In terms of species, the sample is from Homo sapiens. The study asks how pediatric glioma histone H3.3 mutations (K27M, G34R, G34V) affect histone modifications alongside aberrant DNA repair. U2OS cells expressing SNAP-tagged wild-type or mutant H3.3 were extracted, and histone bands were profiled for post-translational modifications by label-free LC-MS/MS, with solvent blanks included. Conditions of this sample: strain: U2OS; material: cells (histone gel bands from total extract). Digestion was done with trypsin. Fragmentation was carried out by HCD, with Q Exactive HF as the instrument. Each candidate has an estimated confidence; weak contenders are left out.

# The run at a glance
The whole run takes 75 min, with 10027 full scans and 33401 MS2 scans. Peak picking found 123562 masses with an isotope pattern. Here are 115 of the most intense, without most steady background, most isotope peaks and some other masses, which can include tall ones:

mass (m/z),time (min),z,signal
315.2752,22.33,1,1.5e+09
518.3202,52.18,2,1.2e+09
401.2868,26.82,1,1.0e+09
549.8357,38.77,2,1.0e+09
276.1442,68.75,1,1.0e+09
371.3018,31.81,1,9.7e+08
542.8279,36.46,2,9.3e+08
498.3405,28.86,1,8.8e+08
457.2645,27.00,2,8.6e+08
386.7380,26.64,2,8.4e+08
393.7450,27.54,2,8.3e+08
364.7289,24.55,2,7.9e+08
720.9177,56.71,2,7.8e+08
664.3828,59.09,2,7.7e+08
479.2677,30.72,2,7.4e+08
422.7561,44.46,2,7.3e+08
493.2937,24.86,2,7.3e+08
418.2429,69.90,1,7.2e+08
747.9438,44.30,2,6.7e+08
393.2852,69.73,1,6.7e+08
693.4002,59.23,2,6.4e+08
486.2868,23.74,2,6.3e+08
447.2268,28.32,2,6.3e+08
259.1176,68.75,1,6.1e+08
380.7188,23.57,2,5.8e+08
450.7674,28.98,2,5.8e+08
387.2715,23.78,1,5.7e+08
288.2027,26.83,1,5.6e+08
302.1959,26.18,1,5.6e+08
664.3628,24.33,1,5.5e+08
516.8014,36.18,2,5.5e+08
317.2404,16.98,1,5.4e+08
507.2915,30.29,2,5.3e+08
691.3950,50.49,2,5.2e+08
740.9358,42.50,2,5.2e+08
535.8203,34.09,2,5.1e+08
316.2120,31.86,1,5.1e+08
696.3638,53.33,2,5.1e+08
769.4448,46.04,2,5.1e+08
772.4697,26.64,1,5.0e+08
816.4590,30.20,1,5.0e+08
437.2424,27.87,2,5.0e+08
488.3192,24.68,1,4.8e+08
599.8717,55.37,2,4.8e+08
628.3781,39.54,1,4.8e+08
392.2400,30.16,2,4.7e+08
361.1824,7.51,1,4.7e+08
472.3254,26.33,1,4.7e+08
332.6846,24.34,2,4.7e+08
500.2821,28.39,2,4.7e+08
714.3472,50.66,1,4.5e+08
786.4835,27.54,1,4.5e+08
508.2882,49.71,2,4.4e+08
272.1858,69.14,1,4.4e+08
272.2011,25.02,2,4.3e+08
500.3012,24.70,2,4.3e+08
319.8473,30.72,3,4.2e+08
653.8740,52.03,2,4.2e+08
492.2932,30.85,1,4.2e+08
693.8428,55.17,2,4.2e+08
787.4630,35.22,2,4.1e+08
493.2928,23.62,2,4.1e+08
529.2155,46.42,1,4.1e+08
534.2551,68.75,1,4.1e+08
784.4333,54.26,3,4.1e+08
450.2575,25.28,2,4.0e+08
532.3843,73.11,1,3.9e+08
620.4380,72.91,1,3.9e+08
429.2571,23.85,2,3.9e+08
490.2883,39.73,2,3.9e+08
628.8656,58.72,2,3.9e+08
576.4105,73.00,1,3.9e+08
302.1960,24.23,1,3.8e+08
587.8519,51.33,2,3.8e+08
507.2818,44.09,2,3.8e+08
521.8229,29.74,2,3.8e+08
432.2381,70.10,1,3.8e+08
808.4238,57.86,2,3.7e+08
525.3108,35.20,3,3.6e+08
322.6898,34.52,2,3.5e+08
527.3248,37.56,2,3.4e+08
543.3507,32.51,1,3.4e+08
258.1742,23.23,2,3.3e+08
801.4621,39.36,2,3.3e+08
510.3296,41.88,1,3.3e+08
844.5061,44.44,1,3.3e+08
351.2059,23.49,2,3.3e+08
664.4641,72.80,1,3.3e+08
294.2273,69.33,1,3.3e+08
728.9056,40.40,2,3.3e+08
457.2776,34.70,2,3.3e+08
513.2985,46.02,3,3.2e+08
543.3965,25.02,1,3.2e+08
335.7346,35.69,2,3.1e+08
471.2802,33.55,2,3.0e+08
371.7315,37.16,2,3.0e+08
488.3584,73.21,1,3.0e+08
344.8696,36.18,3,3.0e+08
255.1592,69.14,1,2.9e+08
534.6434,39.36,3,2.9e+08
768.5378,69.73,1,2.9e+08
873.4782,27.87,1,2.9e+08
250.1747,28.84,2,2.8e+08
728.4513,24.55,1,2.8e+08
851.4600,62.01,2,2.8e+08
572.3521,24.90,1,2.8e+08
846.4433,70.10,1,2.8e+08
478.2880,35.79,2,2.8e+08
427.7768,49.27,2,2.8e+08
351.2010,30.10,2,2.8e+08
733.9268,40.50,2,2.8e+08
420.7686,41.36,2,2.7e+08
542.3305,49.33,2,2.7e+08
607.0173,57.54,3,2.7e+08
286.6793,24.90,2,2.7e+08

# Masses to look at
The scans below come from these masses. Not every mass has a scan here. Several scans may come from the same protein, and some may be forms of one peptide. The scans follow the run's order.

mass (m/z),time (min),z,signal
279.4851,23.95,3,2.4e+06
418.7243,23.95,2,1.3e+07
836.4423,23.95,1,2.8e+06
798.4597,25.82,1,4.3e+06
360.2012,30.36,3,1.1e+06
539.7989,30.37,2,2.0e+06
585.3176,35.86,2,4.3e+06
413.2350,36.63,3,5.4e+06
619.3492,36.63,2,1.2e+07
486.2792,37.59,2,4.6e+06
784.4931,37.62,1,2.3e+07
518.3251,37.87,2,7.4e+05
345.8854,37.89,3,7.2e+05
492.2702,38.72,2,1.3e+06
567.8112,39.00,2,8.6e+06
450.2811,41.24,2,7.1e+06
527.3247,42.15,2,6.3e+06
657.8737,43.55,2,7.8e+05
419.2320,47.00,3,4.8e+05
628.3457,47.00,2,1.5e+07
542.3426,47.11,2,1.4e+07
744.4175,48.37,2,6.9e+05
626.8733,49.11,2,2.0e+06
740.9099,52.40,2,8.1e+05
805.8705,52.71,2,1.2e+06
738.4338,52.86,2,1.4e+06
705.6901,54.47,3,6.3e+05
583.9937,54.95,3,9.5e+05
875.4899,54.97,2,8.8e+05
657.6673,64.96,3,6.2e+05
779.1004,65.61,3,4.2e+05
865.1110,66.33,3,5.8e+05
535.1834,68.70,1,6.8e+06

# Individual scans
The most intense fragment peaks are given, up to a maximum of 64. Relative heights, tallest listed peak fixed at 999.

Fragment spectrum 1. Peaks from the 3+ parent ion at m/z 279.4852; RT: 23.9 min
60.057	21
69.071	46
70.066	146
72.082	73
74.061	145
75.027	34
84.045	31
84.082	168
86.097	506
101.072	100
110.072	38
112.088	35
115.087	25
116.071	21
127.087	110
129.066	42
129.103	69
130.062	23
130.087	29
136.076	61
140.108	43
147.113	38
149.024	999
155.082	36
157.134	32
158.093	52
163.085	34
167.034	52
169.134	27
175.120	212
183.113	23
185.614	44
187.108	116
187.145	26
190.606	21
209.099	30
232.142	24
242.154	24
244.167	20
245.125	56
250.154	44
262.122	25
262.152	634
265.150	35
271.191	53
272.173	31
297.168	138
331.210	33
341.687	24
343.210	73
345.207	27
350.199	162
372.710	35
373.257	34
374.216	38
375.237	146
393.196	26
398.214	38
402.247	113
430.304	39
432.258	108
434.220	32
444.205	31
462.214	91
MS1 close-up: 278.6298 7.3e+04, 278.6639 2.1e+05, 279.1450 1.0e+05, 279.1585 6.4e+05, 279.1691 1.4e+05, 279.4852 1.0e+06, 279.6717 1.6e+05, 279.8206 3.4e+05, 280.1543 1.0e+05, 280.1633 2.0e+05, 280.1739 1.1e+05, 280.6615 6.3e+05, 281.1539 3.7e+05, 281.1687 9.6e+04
Ions assigned: imm. T 74.061; imm. L/I 86.097; imm. R-NH3 112.088; y1-NH3 158.093; y1 175.120; y2-NH3 245.125; y2 262.152; b3-CH4SO 297.168; y6 2+ 345.207; y3 375.237; b4-CH4SO 398.214; a4 434.220; b4-H2O 444.205; b4 462.214
Candidate: M[Oxidation]RGTISR
Posterior probability: 95%
Other contenders: -
Source protein: Small ribosomal subunit protein uS2 (RPSA, P08865) (or a close relative)

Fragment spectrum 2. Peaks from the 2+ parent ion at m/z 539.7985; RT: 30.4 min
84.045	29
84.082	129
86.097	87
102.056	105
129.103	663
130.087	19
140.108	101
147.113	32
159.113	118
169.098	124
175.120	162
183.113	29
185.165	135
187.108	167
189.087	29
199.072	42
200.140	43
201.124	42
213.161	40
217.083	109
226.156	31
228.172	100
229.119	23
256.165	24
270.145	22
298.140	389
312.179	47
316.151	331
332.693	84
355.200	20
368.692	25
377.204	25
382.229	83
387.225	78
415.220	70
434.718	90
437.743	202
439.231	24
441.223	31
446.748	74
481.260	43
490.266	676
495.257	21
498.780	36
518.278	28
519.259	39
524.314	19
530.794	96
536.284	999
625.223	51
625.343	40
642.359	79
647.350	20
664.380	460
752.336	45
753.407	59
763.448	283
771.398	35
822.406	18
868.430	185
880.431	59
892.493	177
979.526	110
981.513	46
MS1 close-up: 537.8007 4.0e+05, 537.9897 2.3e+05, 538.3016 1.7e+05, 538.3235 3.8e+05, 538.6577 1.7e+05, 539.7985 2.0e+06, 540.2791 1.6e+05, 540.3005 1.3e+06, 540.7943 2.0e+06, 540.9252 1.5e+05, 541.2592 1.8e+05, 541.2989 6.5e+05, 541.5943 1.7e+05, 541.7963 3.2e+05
Ions assigned: imm. E-H2O 84.045; imm. K-NH3 84.082; imm. E 102.056; a2 159.113; b2-H2O 169.098; y1 175.120; b2 187.108; internal SE-CO 189.087; internal SE-H2O 199.072; internal EV-CO 201.124; internal SE 217.083; internal KP 226.156; internal VK 228.172; internal EV 229.119; b3-H2O 298.140; b3 316.151; y5 2+ 332.693; y6 2+ 382.229; a4 387.225; b4 415.220; y7-H2O 2+ 437.743; y3 439.231; y7 2+ 446.748; y8-H2O 2+ 481.260; y8 2+ 490.266; y4-H2O 518.278; y4-NH3 519.259; precursor-H2O 2+ 530.794; y4 536.284; y5-NH3 647.350; y5 664.380; y6 763.448; y7 892.493; y8 979.526
Candidate: VSEVKPTYR
Posterior probability: 99%
Other contenders: -
Source protein: Transcriptional activator protein Pur-alpha (PURA, Q00577)

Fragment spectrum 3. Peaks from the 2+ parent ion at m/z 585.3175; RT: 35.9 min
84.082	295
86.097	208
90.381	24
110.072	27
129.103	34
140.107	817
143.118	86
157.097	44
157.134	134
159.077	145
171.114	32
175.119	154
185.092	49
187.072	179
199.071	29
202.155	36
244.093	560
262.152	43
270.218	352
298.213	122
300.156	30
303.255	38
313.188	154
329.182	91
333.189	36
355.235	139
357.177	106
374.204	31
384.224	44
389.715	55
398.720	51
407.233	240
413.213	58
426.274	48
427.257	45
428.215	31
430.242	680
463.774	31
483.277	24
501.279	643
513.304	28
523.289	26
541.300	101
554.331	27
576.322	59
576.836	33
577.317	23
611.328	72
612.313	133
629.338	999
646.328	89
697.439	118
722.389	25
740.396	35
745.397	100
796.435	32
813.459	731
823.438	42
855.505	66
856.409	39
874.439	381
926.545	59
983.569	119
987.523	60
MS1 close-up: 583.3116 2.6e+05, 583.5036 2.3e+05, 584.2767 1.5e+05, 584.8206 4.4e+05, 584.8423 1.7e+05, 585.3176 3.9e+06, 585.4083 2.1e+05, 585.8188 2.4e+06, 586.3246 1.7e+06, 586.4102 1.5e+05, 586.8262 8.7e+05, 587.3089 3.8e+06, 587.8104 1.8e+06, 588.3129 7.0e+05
Ions assigned: imm. L/I 86.097; internal GL-CO 143.118; a2 159.077; internal GL 171.114; y1 175.119; b2 187.072; b3 244.093; y2 262.152; internal LK[Propionyl]-CO 270.218; internal LK[Propionyl] 298.213; internal K[Propionyl]Q 313.188; a4 329.182; y3 333.189; internal GLK[Propionyl] 355.235; b4 357.177; internal K[Propionyl]QA 384.224; y7-NH3 2+ 398.720; y7 2+ 407.233; y4-NH3 413.213; internal LK[Propionyl]Q 426.274; y4 430.242; y8 2+ 463.774; y5 501.279; a5 513.304; b5-H2O 523.289; b5 541.300; y6-H2O 611.328; y6-NH3 612.313; y6 629.338; b7-H2O 722.389; b7 740.396; y7-NH3 796.435; y7 813.459; y8 926.545; y9 983.569
Candidate: DAGLK[Propionyl]QAPASR
Posterior probability: 90%
Other contenders: -
Source protein: Septin-9 (SEPTIN9, Q9UHD8)

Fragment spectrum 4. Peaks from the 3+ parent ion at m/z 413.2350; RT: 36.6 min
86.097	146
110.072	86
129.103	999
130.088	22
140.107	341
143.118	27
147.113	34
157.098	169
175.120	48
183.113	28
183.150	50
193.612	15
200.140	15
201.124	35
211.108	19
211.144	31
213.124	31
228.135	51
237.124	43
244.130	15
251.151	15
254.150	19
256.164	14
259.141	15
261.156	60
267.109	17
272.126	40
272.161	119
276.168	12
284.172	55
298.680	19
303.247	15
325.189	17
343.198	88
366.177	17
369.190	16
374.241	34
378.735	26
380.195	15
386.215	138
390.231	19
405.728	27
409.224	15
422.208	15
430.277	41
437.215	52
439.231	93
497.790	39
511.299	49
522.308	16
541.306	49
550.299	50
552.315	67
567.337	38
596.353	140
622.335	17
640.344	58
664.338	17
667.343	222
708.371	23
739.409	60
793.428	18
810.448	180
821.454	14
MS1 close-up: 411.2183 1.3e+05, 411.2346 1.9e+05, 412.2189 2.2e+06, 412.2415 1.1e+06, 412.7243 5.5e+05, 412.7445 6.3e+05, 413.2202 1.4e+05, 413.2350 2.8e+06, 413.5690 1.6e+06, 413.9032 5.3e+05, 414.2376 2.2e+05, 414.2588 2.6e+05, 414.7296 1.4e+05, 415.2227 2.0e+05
Ions assigned: imm. L/I 86.097; imm. H 110.072; a2 129.103; y1-NH3 130.088; y1 147.113; b2 157.098; internal IN-CO 200.140; internal IN 228.135; b3 244.130; internal HI 251.151; internal SK[Propionyl]-H2O 254.150; y2 261.156; internal EH 267.109; internal SK[Propionyl] 272.161; internal SK[Propionyl]A-H2O 325.189; internal SK[Propionyl]A 343.198; internal VEH 366.177; y3 374.241; internal EHI 380.195; y7 2+ 405.728; internal AVEH 437.215; y8 2+ 497.790; y4 511.299; y9 2+ 541.306; y5-H2O 622.335; y5 640.344; y6 739.409; y7-NH3 793.428; y7 810.448
Candidate: GVSK[Propionyl]AVEHINK
Posterior probability: 90%
Other contenders: -
Source protein: Alpha-enolase (ENO1, P06733)

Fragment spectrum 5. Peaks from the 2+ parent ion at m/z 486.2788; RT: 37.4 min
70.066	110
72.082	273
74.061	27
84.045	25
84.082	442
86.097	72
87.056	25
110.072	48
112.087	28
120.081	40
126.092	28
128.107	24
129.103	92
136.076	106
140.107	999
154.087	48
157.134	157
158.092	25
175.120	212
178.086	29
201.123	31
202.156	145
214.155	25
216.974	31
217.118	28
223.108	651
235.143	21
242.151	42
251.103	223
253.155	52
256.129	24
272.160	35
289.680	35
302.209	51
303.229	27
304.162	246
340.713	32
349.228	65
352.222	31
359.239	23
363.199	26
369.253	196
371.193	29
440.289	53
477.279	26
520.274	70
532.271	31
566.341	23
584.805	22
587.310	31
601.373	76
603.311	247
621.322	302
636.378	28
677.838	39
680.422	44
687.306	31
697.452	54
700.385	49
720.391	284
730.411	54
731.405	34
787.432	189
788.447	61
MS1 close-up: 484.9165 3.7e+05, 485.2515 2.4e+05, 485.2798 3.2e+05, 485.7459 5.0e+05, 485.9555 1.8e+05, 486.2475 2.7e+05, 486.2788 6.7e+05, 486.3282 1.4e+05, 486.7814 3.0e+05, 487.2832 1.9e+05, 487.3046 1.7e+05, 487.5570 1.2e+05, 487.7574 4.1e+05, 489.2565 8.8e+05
Ions assigned: imm. E-H2O 84.045; imm. L/I 86.097; imm. R-NH3 112.087; a1 157.134; y1-NH3 158.092; y1 175.120; y2 304.162; b2-NH3 352.222; b2 369.253; b3 440.289; precursor-H2O 2+ 477.279; y4 532.271; y5 603.311; y6 787.432
Candidate: K[Propionyl]K[Propionyl]ALDER
Posterior probability: 90%
Other contenders: -
Source protein: Drebrin (DBN1, Q16643)

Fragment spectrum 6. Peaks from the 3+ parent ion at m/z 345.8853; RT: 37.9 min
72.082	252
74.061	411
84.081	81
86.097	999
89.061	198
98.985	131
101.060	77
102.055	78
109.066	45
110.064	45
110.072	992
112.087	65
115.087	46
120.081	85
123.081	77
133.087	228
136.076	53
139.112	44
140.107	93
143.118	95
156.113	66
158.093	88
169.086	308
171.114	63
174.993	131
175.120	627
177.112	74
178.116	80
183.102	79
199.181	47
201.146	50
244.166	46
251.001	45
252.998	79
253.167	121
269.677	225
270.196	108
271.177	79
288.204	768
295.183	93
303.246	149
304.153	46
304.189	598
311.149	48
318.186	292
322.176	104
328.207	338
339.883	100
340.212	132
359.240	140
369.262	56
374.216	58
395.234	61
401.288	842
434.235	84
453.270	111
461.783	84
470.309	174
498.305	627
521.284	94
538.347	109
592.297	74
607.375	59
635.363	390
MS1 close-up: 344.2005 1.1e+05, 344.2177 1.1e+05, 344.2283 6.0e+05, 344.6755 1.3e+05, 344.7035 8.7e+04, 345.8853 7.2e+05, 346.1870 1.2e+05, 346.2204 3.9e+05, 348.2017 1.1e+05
Ions assigned: imm. V 72.082; imm. L/I 86.097; imm. E 102.055; imm. H 110.072; imm. R-NH3 112.087; y1-NH3 158.093; y1 175.120; y3 2+ 201.146; b2-NH3 253.167; y4 2+ 269.677; b2 270.196; y2-NH3 271.177; y2 288.204; b5 2+ 318.186; precursor-H2O 3+ 339.883; precursor-NH3 3+ 340.212; b3 369.262; y3 401.288; y7-NH3 2+ 453.270; y7 2+ 461.783; a4 470.309; b4 498.305; y4 538.347; b5 635.363
Candidate: IRVEHIIR
Posterior probability: 99%
Other contenders: -
Source protein: IST1 homolog (IST1, P53990)

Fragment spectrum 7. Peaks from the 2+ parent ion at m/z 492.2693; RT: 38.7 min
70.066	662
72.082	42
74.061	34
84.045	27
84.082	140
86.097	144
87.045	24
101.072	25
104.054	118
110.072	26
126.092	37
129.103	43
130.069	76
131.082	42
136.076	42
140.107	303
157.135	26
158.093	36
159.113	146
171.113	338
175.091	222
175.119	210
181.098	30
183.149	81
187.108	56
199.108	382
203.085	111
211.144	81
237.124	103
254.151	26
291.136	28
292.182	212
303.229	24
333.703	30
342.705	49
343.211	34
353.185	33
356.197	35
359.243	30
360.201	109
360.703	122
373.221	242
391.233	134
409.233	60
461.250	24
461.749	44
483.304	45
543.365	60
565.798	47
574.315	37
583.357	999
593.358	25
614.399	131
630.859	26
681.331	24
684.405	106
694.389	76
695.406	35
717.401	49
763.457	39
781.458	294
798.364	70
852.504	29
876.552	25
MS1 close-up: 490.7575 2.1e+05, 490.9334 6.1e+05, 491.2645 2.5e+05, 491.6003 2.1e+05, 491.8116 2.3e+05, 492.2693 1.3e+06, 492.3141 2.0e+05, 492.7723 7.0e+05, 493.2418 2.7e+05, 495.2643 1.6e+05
Ions assigned: imm. P 70.066; imm. T 74.061; imm. L/I 86.097; imm. M 104.054; y1-NH3 158.093; internal PT-CO 171.113; a2 175.091; y1 175.119; internal PT-H2O 181.098; internal PI-CO 183.149; internal PT 199.108; b2 203.085; internal PI 211.144; y5 2+ 292.182; y6-H2O 2+ 333.703; y6 2+ 342.705; y3-NH3 356.197; y3 373.221; y7 2+ 391.233; y5 583.357; y6 684.405; y7 781.458
Candidate: MAPTPIPTR
Posterior probability: 99%
Other contenders: -
Source protein: Drebrin (DBN1, Q16643)

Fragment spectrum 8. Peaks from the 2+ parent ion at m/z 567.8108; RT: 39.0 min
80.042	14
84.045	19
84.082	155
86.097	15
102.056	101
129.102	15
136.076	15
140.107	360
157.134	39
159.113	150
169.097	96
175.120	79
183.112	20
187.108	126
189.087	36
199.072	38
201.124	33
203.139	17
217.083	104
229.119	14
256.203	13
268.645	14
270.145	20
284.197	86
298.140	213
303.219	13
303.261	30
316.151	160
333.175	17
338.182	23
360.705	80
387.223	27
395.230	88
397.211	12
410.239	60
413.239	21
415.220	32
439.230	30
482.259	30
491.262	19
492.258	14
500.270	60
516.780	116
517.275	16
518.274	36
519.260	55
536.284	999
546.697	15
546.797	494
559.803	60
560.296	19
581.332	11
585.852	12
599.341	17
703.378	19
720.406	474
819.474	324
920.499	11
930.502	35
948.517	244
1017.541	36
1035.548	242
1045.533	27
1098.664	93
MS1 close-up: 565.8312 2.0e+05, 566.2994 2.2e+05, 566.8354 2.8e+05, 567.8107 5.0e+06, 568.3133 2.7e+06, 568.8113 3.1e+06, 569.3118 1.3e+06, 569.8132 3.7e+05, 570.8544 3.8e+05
Relative to scan 2, the neutral mass is about 56.02 Da heavier. Recurring here: scan 2's b2, b3, b4, y1, y3 and y4. Shifted by that mass, divided by the ion's charge: that scan's y5 to 720.406, y5 2+ to 360.705, y6 to 819.474, y6 2+ to 410.239, y7 to 948.517.
Ions assigned: imm. E-H2O 84.045; imm. E 102.056; imm. Y 136.076; a2 159.113; b2-H2O 169.097; y1 175.120; b2 187.108; internal SE-CO 189.087; internal SE-H2O 199.072; internal EV-CO 201.124; internal SE 217.083; internal EV 229.119; internal VK[Propionyl]-CO 256.203; y4 2+ 268.645; internal VK[Propionyl] 284.197; b3-H2O 298.140; b3 316.151; y2 338.182; y5 2+ 360.705; a4 387.223; internal EVK[Propionyl]-H2O 395.230; b4-H2O 397.211; y6 2+ 410.239; internal EVK[Propionyl] 413.239; b4 415.220; y3 439.230; internal SEVK[Propionyl] 500.270; y8 2+ 518.274; y4-NH3 519.260; y4 536.284; b5-H2O 581.332; b5 599.341; y5-NH3 703.378; y5 720.406; y6 819.474; y7-H2O 930.502; y7 948.517; y8-H2O 1017.541; y8 1035.548
Candidate: VSEVK[Propionyl]PTYR
Posterior probability: 90%
Other contenders: -
Source protein: Transcriptional activator protein Pur-alpha (PURA, Q00577)

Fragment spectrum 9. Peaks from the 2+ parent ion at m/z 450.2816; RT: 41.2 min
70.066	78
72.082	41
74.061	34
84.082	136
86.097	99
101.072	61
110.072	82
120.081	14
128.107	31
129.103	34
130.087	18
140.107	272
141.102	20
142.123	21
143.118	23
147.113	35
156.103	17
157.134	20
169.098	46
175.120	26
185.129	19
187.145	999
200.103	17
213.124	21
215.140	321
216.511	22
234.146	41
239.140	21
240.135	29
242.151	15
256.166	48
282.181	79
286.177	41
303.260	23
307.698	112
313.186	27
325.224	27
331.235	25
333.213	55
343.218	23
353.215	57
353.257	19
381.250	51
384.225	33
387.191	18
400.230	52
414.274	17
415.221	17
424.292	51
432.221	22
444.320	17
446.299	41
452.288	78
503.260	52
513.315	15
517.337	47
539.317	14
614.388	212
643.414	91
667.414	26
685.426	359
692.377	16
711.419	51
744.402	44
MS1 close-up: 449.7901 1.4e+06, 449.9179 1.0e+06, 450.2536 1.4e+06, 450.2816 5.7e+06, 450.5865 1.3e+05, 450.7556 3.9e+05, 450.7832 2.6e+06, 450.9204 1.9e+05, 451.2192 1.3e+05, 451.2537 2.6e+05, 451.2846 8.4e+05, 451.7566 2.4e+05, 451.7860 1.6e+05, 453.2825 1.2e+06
Ions assigned: imm. P 70.066; imm. V 72.082; a1 74.061; imm. K-NH3 84.082; imm. L/I 86.097; y1-H2O 129.103; y1-NH3 130.087; internal AP-CO 141.102; y1 147.113; internal IA-CO 157.134; internal AP 169.098; internal IA 185.129; a2 187.145; b2 215.140; y2 234.146; internal APA 240.135; internal IAP 282.181; b3 286.177; y6 2+ 307.698; y3 333.213; y7 2+ 343.218; internal PALV 381.250; y4 446.299; y5 517.337; y6 614.388; y7-H2O 667.414; y7 685.426
Candidate: TIAPALVSK
Posterior probability: 99%
Other contenders: -
Source protein: Alpha-enolase (ENO1, P06733)

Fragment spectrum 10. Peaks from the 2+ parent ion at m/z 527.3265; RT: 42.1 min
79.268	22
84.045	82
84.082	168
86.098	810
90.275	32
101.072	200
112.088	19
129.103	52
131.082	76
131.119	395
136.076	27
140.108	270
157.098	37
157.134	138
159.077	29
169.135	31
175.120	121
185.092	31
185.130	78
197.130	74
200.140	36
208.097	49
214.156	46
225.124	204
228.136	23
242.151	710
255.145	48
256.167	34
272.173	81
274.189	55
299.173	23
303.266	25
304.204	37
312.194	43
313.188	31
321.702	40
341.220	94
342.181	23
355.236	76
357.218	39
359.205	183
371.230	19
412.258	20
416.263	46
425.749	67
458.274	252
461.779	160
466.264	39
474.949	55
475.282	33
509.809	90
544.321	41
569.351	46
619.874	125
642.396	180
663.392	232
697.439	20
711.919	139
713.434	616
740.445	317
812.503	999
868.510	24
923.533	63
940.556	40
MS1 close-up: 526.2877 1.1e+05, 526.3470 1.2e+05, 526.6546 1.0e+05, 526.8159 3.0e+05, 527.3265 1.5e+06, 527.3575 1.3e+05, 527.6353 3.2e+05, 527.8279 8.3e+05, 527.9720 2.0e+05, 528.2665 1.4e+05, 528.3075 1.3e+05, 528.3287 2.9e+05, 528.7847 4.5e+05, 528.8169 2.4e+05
Ions assigned: imm. Q-NH3 84.045; imm. L/I 86.098; imm. Q 101.072; imm. R-NH3 112.088; internal SP-CO 157.098; y1 175.120; internal SP 185.092; internal QV-CO 200.140; a2 214.156; b2-NH3 225.124; internal QV 228.136; b2 242.151; y2-NH3 255.145; internal AK[Propionyl] 256.167; y2 272.173; internal QVA 299.173; y5-NH3 2+ 313.188; y5 2+ 321.702; b3 341.220; y3-NH3 342.181; internal VAK[Propionyl] 355.236; y6 2+ 357.218; y3 359.205; internal K[Propionyl]VS 371.230; b4 412.258; y4 458.274; y8-H2O 2+ 461.779; y5 642.396; y6 713.434; y7 812.503; y8-NH3 923.533; y8 940.556
Candidate: LQVAK[Propionyl]VSPR
Posterior probability: 90%
Other contenders: -
Source protein: UPF0696 protein C11orf68 (C11orf68, Q9H3H3)

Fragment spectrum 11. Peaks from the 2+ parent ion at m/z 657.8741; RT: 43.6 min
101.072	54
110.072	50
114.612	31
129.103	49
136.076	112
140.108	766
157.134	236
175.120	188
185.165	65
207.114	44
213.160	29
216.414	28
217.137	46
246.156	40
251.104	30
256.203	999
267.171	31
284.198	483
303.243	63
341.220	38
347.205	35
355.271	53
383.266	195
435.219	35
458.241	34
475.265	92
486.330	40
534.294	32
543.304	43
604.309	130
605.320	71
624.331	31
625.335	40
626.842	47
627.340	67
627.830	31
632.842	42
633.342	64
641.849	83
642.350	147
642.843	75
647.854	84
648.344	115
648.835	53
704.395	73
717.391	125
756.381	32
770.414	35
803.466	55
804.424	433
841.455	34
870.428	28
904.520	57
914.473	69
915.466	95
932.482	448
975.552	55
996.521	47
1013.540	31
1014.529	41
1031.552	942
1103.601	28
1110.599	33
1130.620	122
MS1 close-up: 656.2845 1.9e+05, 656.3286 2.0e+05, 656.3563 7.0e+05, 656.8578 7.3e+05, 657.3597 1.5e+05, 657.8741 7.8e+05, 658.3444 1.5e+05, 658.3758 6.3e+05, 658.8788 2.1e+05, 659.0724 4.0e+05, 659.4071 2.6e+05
Ions assigned: imm. Q 101.072; a1 157.134; y1 175.120; y2 246.156; a2 256.203; b2-NH3 267.171; b2 284.198; y3 347.205; a3 355.271; b3 383.266; y4-NH3 458.241; y4 475.265; y5 604.309; y6 717.391; y7 804.424; y8-H2O 914.473; y8 932.482; y9-H2O 1013.540; y9-NH3 1014.529; y9 1031.552; y10 1130.620
Candidate: K[Propionyl]VVQSLEQTAR
Posterior probability: 90%
Other contenders: -
Source protein: Translin (TSN, Q15631)

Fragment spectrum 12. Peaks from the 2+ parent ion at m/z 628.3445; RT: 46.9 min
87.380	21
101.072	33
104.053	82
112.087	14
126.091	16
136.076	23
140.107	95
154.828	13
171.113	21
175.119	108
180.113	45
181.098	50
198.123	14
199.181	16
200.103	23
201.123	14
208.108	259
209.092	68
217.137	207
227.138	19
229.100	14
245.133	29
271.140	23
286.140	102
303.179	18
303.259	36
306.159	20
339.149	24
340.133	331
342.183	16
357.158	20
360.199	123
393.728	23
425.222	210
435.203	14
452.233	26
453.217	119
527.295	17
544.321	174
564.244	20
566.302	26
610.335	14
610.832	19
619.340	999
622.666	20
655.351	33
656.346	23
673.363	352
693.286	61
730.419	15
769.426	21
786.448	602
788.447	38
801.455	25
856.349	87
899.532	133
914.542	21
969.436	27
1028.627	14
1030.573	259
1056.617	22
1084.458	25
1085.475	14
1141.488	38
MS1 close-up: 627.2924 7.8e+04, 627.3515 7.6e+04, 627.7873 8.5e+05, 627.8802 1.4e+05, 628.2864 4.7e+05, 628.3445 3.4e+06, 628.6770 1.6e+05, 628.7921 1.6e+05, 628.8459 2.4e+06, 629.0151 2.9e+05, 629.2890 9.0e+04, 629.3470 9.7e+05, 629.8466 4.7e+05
Ions assigned: a1 101.072; imm. M 104.053; imm. R-NH3 112.087; y1 175.119; a2 198.123; b2-H2O 208.108; b2-NH3 209.092; internal MI-CO 217.137; internal PM 229.100; internal MI 245.133; y2 303.179; b3-H2O 339.149; b3-NH3 340.133; internal PMI 342.183; b3 357.158; y3 360.199; y6 2+ 393.728; b4-H2O 452.233; b4-NH3 453.217; y4-NH3 527.295; y4 544.321; b5-NH3 566.302; precursor-H2O 2+ 619.340; y5-H2O 655.351; y5 673.363; y6-NH3 769.426; y6 786.448; y7 899.532; y8 1030.573
Candidate: QPMILEK[Propionyl]GQR
Posterior probability: 90%
Other contenders: -
Source protein: Elongation factor Tu, mitochondrial (TUFM, P49411)

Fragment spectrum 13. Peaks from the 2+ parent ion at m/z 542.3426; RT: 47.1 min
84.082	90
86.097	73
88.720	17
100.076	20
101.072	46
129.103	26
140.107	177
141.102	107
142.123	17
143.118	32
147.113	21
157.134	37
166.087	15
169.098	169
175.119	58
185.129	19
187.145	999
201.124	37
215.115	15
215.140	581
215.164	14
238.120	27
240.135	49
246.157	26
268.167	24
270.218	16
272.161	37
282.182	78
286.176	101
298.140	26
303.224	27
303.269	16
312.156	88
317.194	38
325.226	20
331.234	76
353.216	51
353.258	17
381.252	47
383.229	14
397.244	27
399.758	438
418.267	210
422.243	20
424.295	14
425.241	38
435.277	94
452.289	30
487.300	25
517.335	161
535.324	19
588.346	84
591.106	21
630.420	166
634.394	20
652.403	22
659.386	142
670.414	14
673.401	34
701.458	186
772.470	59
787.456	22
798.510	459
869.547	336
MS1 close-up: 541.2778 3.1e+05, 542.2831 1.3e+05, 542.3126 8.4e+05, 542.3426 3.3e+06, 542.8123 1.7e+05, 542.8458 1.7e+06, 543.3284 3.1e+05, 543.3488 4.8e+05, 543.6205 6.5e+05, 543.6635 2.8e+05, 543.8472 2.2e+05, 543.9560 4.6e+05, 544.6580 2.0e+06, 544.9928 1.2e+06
Relative to scan 9, the neutral mass is about 184.12 Da heavier. The peaks in common include scan 9's b2, b3 and y1. Shifted by that mass: scan 9's y2 to 418.267 (y3 here), y3 to 517.335 (y4 here), y4 to 630.420 (y5 here), y5 to 701.458 (y6 here), y6 to 798.510 (y7 here).
Ions assigned: imm. K-NH3 84.082; imm. L/I 86.097; y1-H2O 129.103; internal AP-CO 141.102; y1 147.113; internal IA-CO 157.134; internal AP 169.098; internal IA 185.129; a2 187.145; b2 215.140; internal APA 240.135; b3-H2O 268.167; internal SK[Propionyl] 272.161; internal IAP 282.182; b3 286.176; y2 331.234; internal PALV 381.252; b4 383.229; y7 2+ 399.758; y3 418.267; y8 2+ 435.277; y4 517.335; y5 630.420; internal PALVSK[Propionyl] 652.403; y6 701.458; y7 798.510; y8 869.547
Candidate: TIAPALVSK[Propionyl]K
Posterior probability: 85%
Other contenders: other (confidence 15%)
Source protein: Alpha-enolase (ENO1, P06733)

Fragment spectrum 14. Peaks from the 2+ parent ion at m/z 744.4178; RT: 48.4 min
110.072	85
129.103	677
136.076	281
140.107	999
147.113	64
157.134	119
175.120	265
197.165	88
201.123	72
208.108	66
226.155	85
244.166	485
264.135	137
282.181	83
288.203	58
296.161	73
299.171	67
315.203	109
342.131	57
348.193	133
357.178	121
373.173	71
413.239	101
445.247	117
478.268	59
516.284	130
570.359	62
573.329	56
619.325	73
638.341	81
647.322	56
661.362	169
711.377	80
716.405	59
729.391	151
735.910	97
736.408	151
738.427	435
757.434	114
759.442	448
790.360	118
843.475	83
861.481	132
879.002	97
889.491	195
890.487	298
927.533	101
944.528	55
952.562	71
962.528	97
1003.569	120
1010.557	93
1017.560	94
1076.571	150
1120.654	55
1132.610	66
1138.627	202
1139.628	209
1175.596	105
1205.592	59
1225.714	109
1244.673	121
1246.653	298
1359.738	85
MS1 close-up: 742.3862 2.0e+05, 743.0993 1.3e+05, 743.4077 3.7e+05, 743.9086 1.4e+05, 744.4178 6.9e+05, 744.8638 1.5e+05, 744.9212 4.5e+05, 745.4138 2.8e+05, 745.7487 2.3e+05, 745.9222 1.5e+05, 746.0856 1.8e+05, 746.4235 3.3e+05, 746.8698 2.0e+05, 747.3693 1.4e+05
Ions assigned: y1-H2O 129.103; imm. Y 136.076; y1 147.113; y2-H2O 226.155; y2 244.166; y3 315.203; internal INE 357.178; internal PK[Propionyl]Y 445.247; y4 478.268; internal PK[Propionyl]YA 516.284; precursor-NH3 2+ 735.910; precursor-NH3 2+ isotope 736.408; y6 759.442; y7 890.487; y8 1003.569; y9 1132.610; b10 1244.673; y10 1246.653; y11 1359.738
Candidate: KINELMPK[Propionyl]YAPK
Posterior probability: 90%
Other contenders: -
Source protein: Mesencephalic astrocyte-derived neurotrophic factor (MANF, P55145)

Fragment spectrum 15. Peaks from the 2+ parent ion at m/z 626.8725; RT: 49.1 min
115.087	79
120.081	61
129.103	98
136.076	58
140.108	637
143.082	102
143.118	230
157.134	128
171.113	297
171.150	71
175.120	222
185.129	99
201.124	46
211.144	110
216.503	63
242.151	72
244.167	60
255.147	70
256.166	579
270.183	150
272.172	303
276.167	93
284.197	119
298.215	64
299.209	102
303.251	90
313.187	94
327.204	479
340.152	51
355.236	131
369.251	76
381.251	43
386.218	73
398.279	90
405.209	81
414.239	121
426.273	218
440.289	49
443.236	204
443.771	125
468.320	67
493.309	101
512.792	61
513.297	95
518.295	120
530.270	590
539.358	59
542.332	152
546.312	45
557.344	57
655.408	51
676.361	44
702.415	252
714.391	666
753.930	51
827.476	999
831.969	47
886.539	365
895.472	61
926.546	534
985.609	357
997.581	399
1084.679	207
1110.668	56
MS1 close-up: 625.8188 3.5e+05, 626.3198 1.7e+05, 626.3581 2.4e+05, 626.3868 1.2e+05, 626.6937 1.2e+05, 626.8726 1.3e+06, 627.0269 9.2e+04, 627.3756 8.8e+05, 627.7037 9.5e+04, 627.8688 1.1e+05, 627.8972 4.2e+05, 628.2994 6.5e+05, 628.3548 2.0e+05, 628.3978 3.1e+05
Ions assigned: a2 115.087; b2 143.082; internal AV-CO 143.118; internal AL-CO 157.134; internal AV 171.113; y1 175.120; internal AL 185.129; y2-NH3 255.147; b3 256.166; y2 272.172; internal LAV 284.197; internal LK[Propionyl] 298.215; a4 299.209; b4 327.204; internal ALAV 355.236; y3 386.218; a5 398.279; y7 2+ 414.239; b5 426.273; y4 443.236; internal AVLK[Propionyl] 468.320; y5 530.270; b6 539.358; y6 714.391; y7 827.476; y8 926.546; y9 997.581; y10 1110.668
Candidate: AALAVLK[Propionyl]SGNPR
Posterior probability: 90%
Other contenders: -
Source protein: Cyclin-A2 (CCNA2, P20248)

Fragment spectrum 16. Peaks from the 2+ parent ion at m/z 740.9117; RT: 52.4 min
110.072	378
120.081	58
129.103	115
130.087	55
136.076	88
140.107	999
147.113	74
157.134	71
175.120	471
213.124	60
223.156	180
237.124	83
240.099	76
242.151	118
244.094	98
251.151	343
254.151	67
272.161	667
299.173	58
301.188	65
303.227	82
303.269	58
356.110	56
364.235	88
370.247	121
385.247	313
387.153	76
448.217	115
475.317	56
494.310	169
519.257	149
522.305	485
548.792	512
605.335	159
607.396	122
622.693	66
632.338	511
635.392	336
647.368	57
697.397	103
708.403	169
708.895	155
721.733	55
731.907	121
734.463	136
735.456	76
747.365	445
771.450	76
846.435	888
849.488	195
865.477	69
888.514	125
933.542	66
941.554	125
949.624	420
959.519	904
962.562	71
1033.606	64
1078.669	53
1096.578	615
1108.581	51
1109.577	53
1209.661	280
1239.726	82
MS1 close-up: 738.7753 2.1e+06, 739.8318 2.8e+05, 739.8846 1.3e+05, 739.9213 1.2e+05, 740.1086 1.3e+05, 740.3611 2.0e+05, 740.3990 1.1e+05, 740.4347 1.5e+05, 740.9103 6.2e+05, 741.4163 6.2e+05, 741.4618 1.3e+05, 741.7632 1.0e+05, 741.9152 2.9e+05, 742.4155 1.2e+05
Ions assigned: imm. H 110.072; y1 175.120; internal LH-CO 223.156; internal LAG 242.151; internal LH 251.151; b2-H2O 254.151; b2 272.161; internal LHL 364.235; b3 385.247; y4 448.217; a4 494.310; y5 519.257; b4 522.305; y10 2+ 548.792; y11 2+ 605.335; a5 607.396; y6 632.338; b5 635.392; y12 2+ 697.397; precursor-H2O 2+ 731.907; b6 734.463; y7 747.365; y8 846.435; b7 849.488; y9 959.519; b8 962.562; b9 1033.606; y10 1096.578; y11 1209.661
Candidate: SK[Propionyl]LHLVDLAGSER
Posterior probability: 45%
Other contenders: SK[Propionyl]IHLVDLAGSER (confidence 45%)
Mass alone cannot separate the I and L versions.
Source protein: Kinesin-like protein KIF16B (KIF16B, Q96L93) (or a close relative)

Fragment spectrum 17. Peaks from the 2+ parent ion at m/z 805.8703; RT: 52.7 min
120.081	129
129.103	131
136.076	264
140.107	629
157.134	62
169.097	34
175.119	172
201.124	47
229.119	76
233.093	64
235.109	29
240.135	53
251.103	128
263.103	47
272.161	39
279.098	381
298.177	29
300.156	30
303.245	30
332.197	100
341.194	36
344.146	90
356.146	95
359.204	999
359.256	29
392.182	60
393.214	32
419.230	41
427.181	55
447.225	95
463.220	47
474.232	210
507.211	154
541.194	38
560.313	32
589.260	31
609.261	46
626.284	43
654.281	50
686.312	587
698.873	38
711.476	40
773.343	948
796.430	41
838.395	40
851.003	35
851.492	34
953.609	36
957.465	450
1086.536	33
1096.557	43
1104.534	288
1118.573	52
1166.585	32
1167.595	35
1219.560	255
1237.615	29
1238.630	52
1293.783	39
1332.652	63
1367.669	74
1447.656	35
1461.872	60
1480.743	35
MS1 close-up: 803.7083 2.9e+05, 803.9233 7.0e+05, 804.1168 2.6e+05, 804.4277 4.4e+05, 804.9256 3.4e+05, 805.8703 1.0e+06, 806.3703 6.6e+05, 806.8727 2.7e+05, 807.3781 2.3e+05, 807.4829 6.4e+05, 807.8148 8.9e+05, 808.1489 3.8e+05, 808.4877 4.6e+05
Ions assigned: imm. F 120.081; imm. Y 136.076; y1 175.119; internal DL-CO 201.124; internal DL 229.119; internal DF-CO 235.109; a2 251.103; internal DF 263.103; internal K[Propionyl]S 272.161; b2 279.098; internal FK[Propionyl] 332.197; y3-H2O 341.194; internal DLD 344.146; y3 359.204; b3 392.182; internal FK[Propionyl]S 419.230; internal DFK[Propionyl] 447.225; b7 2+ 463.220; y4 474.232; b4 507.211; internal LDFK[Propionyl] 560.313; y5 589.260; a5 626.284; b5 654.281; y6 686.312; y7 773.343; b6 838.395; y8 957.465; y9 1104.534; y10 1219.560; y11 1332.652
Candidate: YDLDFK[Propionyl]SPDDPSR
Posterior probability: 90%
Other contenders: -
Source protein: Alpha-enolase (ENO1, P06733)

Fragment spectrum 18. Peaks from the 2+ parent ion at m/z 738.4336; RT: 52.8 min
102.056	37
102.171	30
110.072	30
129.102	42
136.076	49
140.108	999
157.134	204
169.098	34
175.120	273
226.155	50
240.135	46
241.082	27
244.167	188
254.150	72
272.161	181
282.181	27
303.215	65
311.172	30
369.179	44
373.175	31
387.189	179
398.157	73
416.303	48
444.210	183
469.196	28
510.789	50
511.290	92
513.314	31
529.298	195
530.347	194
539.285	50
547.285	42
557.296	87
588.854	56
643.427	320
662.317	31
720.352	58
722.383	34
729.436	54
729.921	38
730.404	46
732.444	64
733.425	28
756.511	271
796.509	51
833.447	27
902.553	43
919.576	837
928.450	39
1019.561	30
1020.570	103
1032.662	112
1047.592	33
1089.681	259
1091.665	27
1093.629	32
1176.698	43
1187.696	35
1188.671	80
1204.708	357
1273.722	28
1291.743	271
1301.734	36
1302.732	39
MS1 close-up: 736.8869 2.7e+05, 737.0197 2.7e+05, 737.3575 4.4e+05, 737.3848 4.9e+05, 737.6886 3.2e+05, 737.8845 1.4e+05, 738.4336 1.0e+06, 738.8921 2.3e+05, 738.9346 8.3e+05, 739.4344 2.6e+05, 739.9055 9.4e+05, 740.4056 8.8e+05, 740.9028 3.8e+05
Ions assigned: imm. Y 136.076; a1 157.134; y1 175.120; a2 244.167; b2-H2O 254.150; b2 272.161; y2 303.215; b3-H2O 369.179; internal SDGI 373.175; b3 387.189; y3 416.303; b4 444.210; y4-NH3 513.314; a5 529.298; y4 530.347; b5-H2O 539.285; b5 557.296; y5 643.427; b6 720.352; precursor-H2O 2+ 729.436; precursor-NH3 2+ 729.921; y6 756.511; b7 833.447; y7-NH3 902.553; y7 919.576; y8 1032.662; y9 1089.681; y10 1204.708; y11-H2O 1273.722; y11 1291.743
Candidate: K[Propionyl]SDGIYIINLKR
Posterior probability: 75%
Other contenders: [Propionyl]-KSDGIYIINLKR (confidence 15%)
The doubt is over which residue is modified.
Source protein: Small ribosomal subunit protein uS2 (RPSA, P08865) (or a close relative)

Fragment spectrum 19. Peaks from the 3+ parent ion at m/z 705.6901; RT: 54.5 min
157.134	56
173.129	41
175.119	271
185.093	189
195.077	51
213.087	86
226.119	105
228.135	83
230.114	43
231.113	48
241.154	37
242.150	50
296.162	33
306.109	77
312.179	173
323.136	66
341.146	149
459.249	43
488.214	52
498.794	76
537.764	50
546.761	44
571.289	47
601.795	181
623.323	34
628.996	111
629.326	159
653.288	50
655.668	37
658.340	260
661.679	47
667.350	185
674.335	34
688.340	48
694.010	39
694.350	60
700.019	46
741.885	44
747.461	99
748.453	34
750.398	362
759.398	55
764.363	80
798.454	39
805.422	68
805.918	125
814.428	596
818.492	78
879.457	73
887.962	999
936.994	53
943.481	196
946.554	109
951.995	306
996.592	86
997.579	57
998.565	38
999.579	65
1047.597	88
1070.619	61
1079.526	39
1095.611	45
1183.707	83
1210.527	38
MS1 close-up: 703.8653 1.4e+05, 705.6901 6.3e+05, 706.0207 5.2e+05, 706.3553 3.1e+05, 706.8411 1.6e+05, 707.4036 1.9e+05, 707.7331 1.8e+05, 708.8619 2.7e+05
Ions assigned: y1 175.119; a2 185.093; b2-H2O 195.077; b2 213.087; internal PQ 226.119; internal LQ 242.150; y2 312.179; b3-H2O 323.136; b3 341.146; b4 488.214; y7 2+ 537.764; y8 2+ 601.795; y9 2+ 658.340; y14 3+ 667.350; precursor-NH3 3+ 700.019; y10-NH3 2+ 741.885; y10 2+ 750.398; internal PQFQK[Propionyl]L 798.454; y11-H2O 2+ 805.422; y11-NH3 2+ 805.918; y11 2+ 814.428; y12-NH3 2+ 879.457; y12 2+ 887.962; y13-NH3 2+ 943.481; y13 2+ 951.995
Candidate: DPQFQK[Propionyl]LQQWYREHR
Posterior probability: 90%
Other contenders: -
Source protein: Glucose-6-phosphate isomerase (GPI, P06744)

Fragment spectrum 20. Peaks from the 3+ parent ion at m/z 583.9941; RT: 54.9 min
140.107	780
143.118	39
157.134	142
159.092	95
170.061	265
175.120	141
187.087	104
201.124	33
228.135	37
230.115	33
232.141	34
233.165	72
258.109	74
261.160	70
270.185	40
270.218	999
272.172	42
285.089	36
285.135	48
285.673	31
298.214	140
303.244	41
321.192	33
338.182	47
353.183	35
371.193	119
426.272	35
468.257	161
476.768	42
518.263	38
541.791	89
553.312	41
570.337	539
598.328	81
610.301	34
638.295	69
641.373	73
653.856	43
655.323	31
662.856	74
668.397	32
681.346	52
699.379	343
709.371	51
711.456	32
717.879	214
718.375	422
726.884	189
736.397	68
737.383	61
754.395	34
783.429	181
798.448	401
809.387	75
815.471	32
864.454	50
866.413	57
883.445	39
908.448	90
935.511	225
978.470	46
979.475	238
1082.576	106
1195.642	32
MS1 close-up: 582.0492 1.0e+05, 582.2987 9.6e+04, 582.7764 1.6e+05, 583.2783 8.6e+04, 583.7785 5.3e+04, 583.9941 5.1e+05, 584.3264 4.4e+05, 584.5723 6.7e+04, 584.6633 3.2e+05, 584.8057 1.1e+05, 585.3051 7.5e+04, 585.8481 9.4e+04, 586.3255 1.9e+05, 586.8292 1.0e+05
Ions assigned: a1 157.134; y1 175.120; internal QE-CO 230.115; internal LF-CO 233.165; internal QE 258.109; internal LF 261.160; a2 270.218; internal FH 285.135; y5 2+ 285.673; b2 298.214; internal IQE-H2O 353.183; internal IQE 371.193; b3 426.272; y8 2+ 468.257; b7 2+ 476.768; internal QELF 518.263; y9 2+ 541.791; y5-NH3 553.312; y5 570.337; y10 2+ 598.328; y11-H2O 2+ 653.856; y11 2+ 662.856; b5 668.397; y6 699.379; y12-H2O 2+ 717.879; y12-NH3 2+ 718.375; y12 2+ 726.884; y13 2+ 783.429; y7 798.448; b6 815.471; y8 935.511; y9 1082.576
Candidate: K[Propionyl]IQELFHVEPGLQR
Posterior probability: 90%
Other contenders: -
Source protein: E3 ubiquitin-protein ligase UHRF1 (UHRF1, Q96T88)

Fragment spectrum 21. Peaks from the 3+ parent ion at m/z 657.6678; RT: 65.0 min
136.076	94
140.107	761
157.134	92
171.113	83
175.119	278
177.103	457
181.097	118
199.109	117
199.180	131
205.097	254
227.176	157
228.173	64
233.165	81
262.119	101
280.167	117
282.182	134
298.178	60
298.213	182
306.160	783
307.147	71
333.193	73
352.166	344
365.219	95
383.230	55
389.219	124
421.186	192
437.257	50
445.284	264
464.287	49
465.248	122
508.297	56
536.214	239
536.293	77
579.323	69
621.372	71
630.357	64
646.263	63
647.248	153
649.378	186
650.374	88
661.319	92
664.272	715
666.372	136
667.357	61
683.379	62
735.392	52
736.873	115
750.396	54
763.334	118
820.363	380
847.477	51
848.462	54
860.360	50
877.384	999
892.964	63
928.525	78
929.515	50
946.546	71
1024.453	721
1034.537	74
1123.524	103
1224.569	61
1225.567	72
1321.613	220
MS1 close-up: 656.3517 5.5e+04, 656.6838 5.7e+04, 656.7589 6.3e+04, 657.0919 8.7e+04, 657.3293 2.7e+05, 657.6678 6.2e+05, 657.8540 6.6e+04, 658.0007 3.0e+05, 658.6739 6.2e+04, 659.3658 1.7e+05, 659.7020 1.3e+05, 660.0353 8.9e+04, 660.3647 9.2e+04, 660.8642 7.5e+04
Ions assigned: internal PT-CO 171.113; y1 175.119; a2 177.103; internal PT-H2O 181.097; internal PT 199.109; b2 205.097; internal FGG 262.119; internal PTV-H2O 280.167; internal K[Propionyl]P 282.182; internal PTV 298.178; internal IK[Propionyl] 298.213; y2 306.160; b3 352.166; internal K[Propionyl]PT-H2O 365.219; internal K[Propionyl]PT 383.230; y3 421.186; a4 437.257; internal FIK[Propionyl] 445.284; b4 465.248; y4 536.214; y5-H2O 646.263; y5-NH3 647.248; y12 2+ 661.319; y5 664.272; y6 763.334; y7 820.363; b7 847.477; y8-NH3 860.360; y8 877.384; b8-H2O 928.525; b8-NH3 929.515; b8 946.546; y9 1024.453; y10 1123.524; y11 1224.569; y11 isotope 1225.567; y12 1321.613
Candidate: GFFIK[Propionyl]PTVFGGVQDDMR isolated at M+1
Posterior probability: 90%
Other contenders: -
Source protein: Aldehyde dehydrogenase X, mitochondrial (ALDH1B1, P30837)

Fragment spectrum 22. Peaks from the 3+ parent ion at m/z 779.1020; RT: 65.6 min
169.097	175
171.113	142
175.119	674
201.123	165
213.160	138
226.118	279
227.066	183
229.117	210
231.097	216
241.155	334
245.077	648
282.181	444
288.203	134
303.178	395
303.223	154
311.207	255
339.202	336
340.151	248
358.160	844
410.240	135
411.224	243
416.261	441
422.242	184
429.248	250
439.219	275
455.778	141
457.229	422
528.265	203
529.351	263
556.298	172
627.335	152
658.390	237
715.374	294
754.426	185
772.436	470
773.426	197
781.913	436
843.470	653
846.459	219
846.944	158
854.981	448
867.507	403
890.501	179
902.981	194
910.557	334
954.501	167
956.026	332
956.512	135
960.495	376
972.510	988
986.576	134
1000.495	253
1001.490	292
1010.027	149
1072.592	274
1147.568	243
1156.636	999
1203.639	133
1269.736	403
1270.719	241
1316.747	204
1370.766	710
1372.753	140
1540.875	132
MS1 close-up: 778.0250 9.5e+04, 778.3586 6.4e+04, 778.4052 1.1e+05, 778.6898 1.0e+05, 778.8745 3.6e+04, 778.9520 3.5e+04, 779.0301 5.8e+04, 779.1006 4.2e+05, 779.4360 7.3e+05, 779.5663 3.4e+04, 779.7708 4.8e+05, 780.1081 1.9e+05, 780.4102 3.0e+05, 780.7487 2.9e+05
Ions assigned: internal AP 169.097; internal VA 171.113; y1 175.119; internal DL-CO 201.123; internal LV 213.160; internal PAG 226.118; b2-H2O 227.066; internal DL 229.117; b2 245.077; y2 303.178; internal VAPA 339.202; b3-H2O 340.151; b3 358.160; y3 416.261; y7 2+ 422.242; b4-H2O 439.219; b4 457.229; y4 529.351; b5 556.298; b6 627.335; y5 658.390; y6-H2O 754.426; y6 772.436; precursor-NH3 3+ 773.426; y7 843.470; y15-NH3 2+ 846.459; y15 2+ 854.981; y16 2+ 890.501; y8-H2O 954.501; y8 972.510; b20-NH3 2+ 1072.592; y9 1156.636; y10 1269.736; y11 1370.766; y13 1540.875
Candidate: EDLVVAPAGITLK[Propionyl]EANEILQR
Posterior probability: 90%
Other contenders: -
Source protein: Inosine-5'-monophosphate dehydrogenase 2 (IMPDH2, P12268)

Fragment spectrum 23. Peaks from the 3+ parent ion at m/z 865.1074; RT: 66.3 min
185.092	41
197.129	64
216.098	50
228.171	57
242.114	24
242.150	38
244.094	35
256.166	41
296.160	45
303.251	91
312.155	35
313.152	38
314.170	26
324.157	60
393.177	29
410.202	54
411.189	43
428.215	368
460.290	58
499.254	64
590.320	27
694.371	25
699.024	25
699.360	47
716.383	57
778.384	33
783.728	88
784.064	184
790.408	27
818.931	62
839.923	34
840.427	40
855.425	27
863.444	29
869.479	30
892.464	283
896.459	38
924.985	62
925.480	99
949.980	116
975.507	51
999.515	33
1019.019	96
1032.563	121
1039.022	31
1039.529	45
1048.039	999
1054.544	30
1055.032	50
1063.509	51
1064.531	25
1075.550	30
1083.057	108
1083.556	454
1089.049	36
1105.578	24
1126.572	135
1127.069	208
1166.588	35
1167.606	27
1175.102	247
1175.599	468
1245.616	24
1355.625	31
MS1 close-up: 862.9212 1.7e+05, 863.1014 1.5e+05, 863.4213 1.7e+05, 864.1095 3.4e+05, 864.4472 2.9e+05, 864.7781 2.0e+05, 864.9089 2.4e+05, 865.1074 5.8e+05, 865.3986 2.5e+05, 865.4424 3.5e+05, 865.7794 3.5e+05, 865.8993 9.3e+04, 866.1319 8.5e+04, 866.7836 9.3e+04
Ions assigned: internal PV 197.129; a2 216.098; internal K[Propionyl]A-CO 228.171; b2 244.094; internal K[Propionyl]A 256.166; internal EK[Propionyl]-H2O 296.160; internal PVD 312.155; internal EK[Propionyl] 314.170; b3-H2O 410.202; b3-NH3 411.189; b3 428.215; b4 499.254; y4 590.320; y14 2+ 818.931; y15 2+ 892.464; y16 2+ 949.980; y17 2+ 999.515; y8 1032.563; y18-H2O 2+ 1039.022; y18-NH3 2+ 1039.529; y18 2+ 1048.039; y19 2+ 1083.556
Candidate: NEK[Propionyl]APVDFGYVGIDSILEQMRR
Posterior probability: 40%
Other contenders: other (confidence 60%)
Source protein: Septin-9 (SEPTIN9, Q9UHD8), if the peptide is right

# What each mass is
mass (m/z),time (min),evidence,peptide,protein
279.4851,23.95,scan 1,M[Oxidation]RGTISR,RPSA (or a close relative)
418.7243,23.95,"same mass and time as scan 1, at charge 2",M[Oxidation]RGTISR,RPSA (or a close relative)
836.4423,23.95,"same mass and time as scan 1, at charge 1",M[Oxidation]RGTISR,RPSA (or a close relative)
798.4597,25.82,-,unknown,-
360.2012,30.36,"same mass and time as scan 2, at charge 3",VSEVKPTYR,PURA
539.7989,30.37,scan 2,VSEVKPTYR,PURA
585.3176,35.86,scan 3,DAGLK[Propionyl]QAPASR,SEPTIN9
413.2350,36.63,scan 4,GVSK[Propionyl]AVEHINK,ENO1
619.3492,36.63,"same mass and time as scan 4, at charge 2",GVSK[Propionyl]AVEHINK,ENO1
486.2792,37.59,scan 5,K[Propionyl]K[Propionyl]ALDER,DBN1
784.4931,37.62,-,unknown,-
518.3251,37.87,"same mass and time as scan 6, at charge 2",IRVEHIIR,IST1
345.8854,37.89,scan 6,IRVEHIIR,IST1
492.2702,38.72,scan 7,MAPTPIPTR,DBN1
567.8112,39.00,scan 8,VSEVK[Propionyl]PTYR,PURA
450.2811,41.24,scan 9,TIAPALVSK,ENO1
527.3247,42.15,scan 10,LQVAK[Propionyl]VSPR,C11orf68
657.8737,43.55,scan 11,K[Propionyl]VVQSLEQTAR,TSN
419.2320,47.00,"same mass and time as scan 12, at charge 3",QPMILEK[Propionyl]GQR,TUFM
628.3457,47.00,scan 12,QPMILEK[Propionyl]GQR,TUFM
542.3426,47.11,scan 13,TIAPALVSK[Propionyl]K,ENO1
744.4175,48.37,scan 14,KINELMPK[Propionyl]YAPK,MANF
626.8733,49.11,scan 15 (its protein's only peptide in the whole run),AALAVLK[Propionyl]SGNPR,CCNA2 (rests on one peptide)
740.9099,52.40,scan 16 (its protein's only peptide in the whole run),SK[Propionyl]LHLVDLAGSER (I or L uncertain),KIF16B (or a close relative) (rests on one peptide)
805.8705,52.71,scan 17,YDLDFK[Propionyl]SPDDPSR,ENO1
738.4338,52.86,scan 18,K[Propionyl]SDGIYIINLKR (site uncertain),RPSA (or a close relative)
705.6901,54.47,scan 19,DPQFQK[Propionyl]LQQWYREHR,GPI
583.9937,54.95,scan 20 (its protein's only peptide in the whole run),K[Propionyl]IQELFHVEPGLQR,UHRF1 (rests on one peptide)
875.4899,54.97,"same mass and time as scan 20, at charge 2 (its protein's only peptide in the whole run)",K[Propionyl]IQELFHVEPGLQR,UHRF1 (rests on one peptide)
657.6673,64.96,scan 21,GFFIK[Propionyl]PTVFGGVQDDMR isolated at M+1,ALDH1B1
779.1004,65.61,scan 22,EDLVVAPAGITLK[Propionyl]EANEILQR,IMPDH2
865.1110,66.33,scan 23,NEK[Propionyl]APVDFGYVGIDSILEQMRR (only a guess),"SEPTIN9, if the peptide is right"
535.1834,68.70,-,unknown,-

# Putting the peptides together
- Scans 1 and 18: 2 peptides of Small ribosomal subunit protein uS2 (RPSA, P08865). These scans cover residues 42-53 and 185-191 of its 295 residues. Each could also come from a close relative.
- Scans 4, 9, 13 and 17: 4 peptides of Alpha-enolase (ENO1, P06733). These scans cover residues 61-81 and 257-269 of its 434 residues.
- Scans 5 and 7: 2 peptides of Drebrin (DBN1, Q16643). These scans cover residues 197-203 and 328-336 of its 649 residues.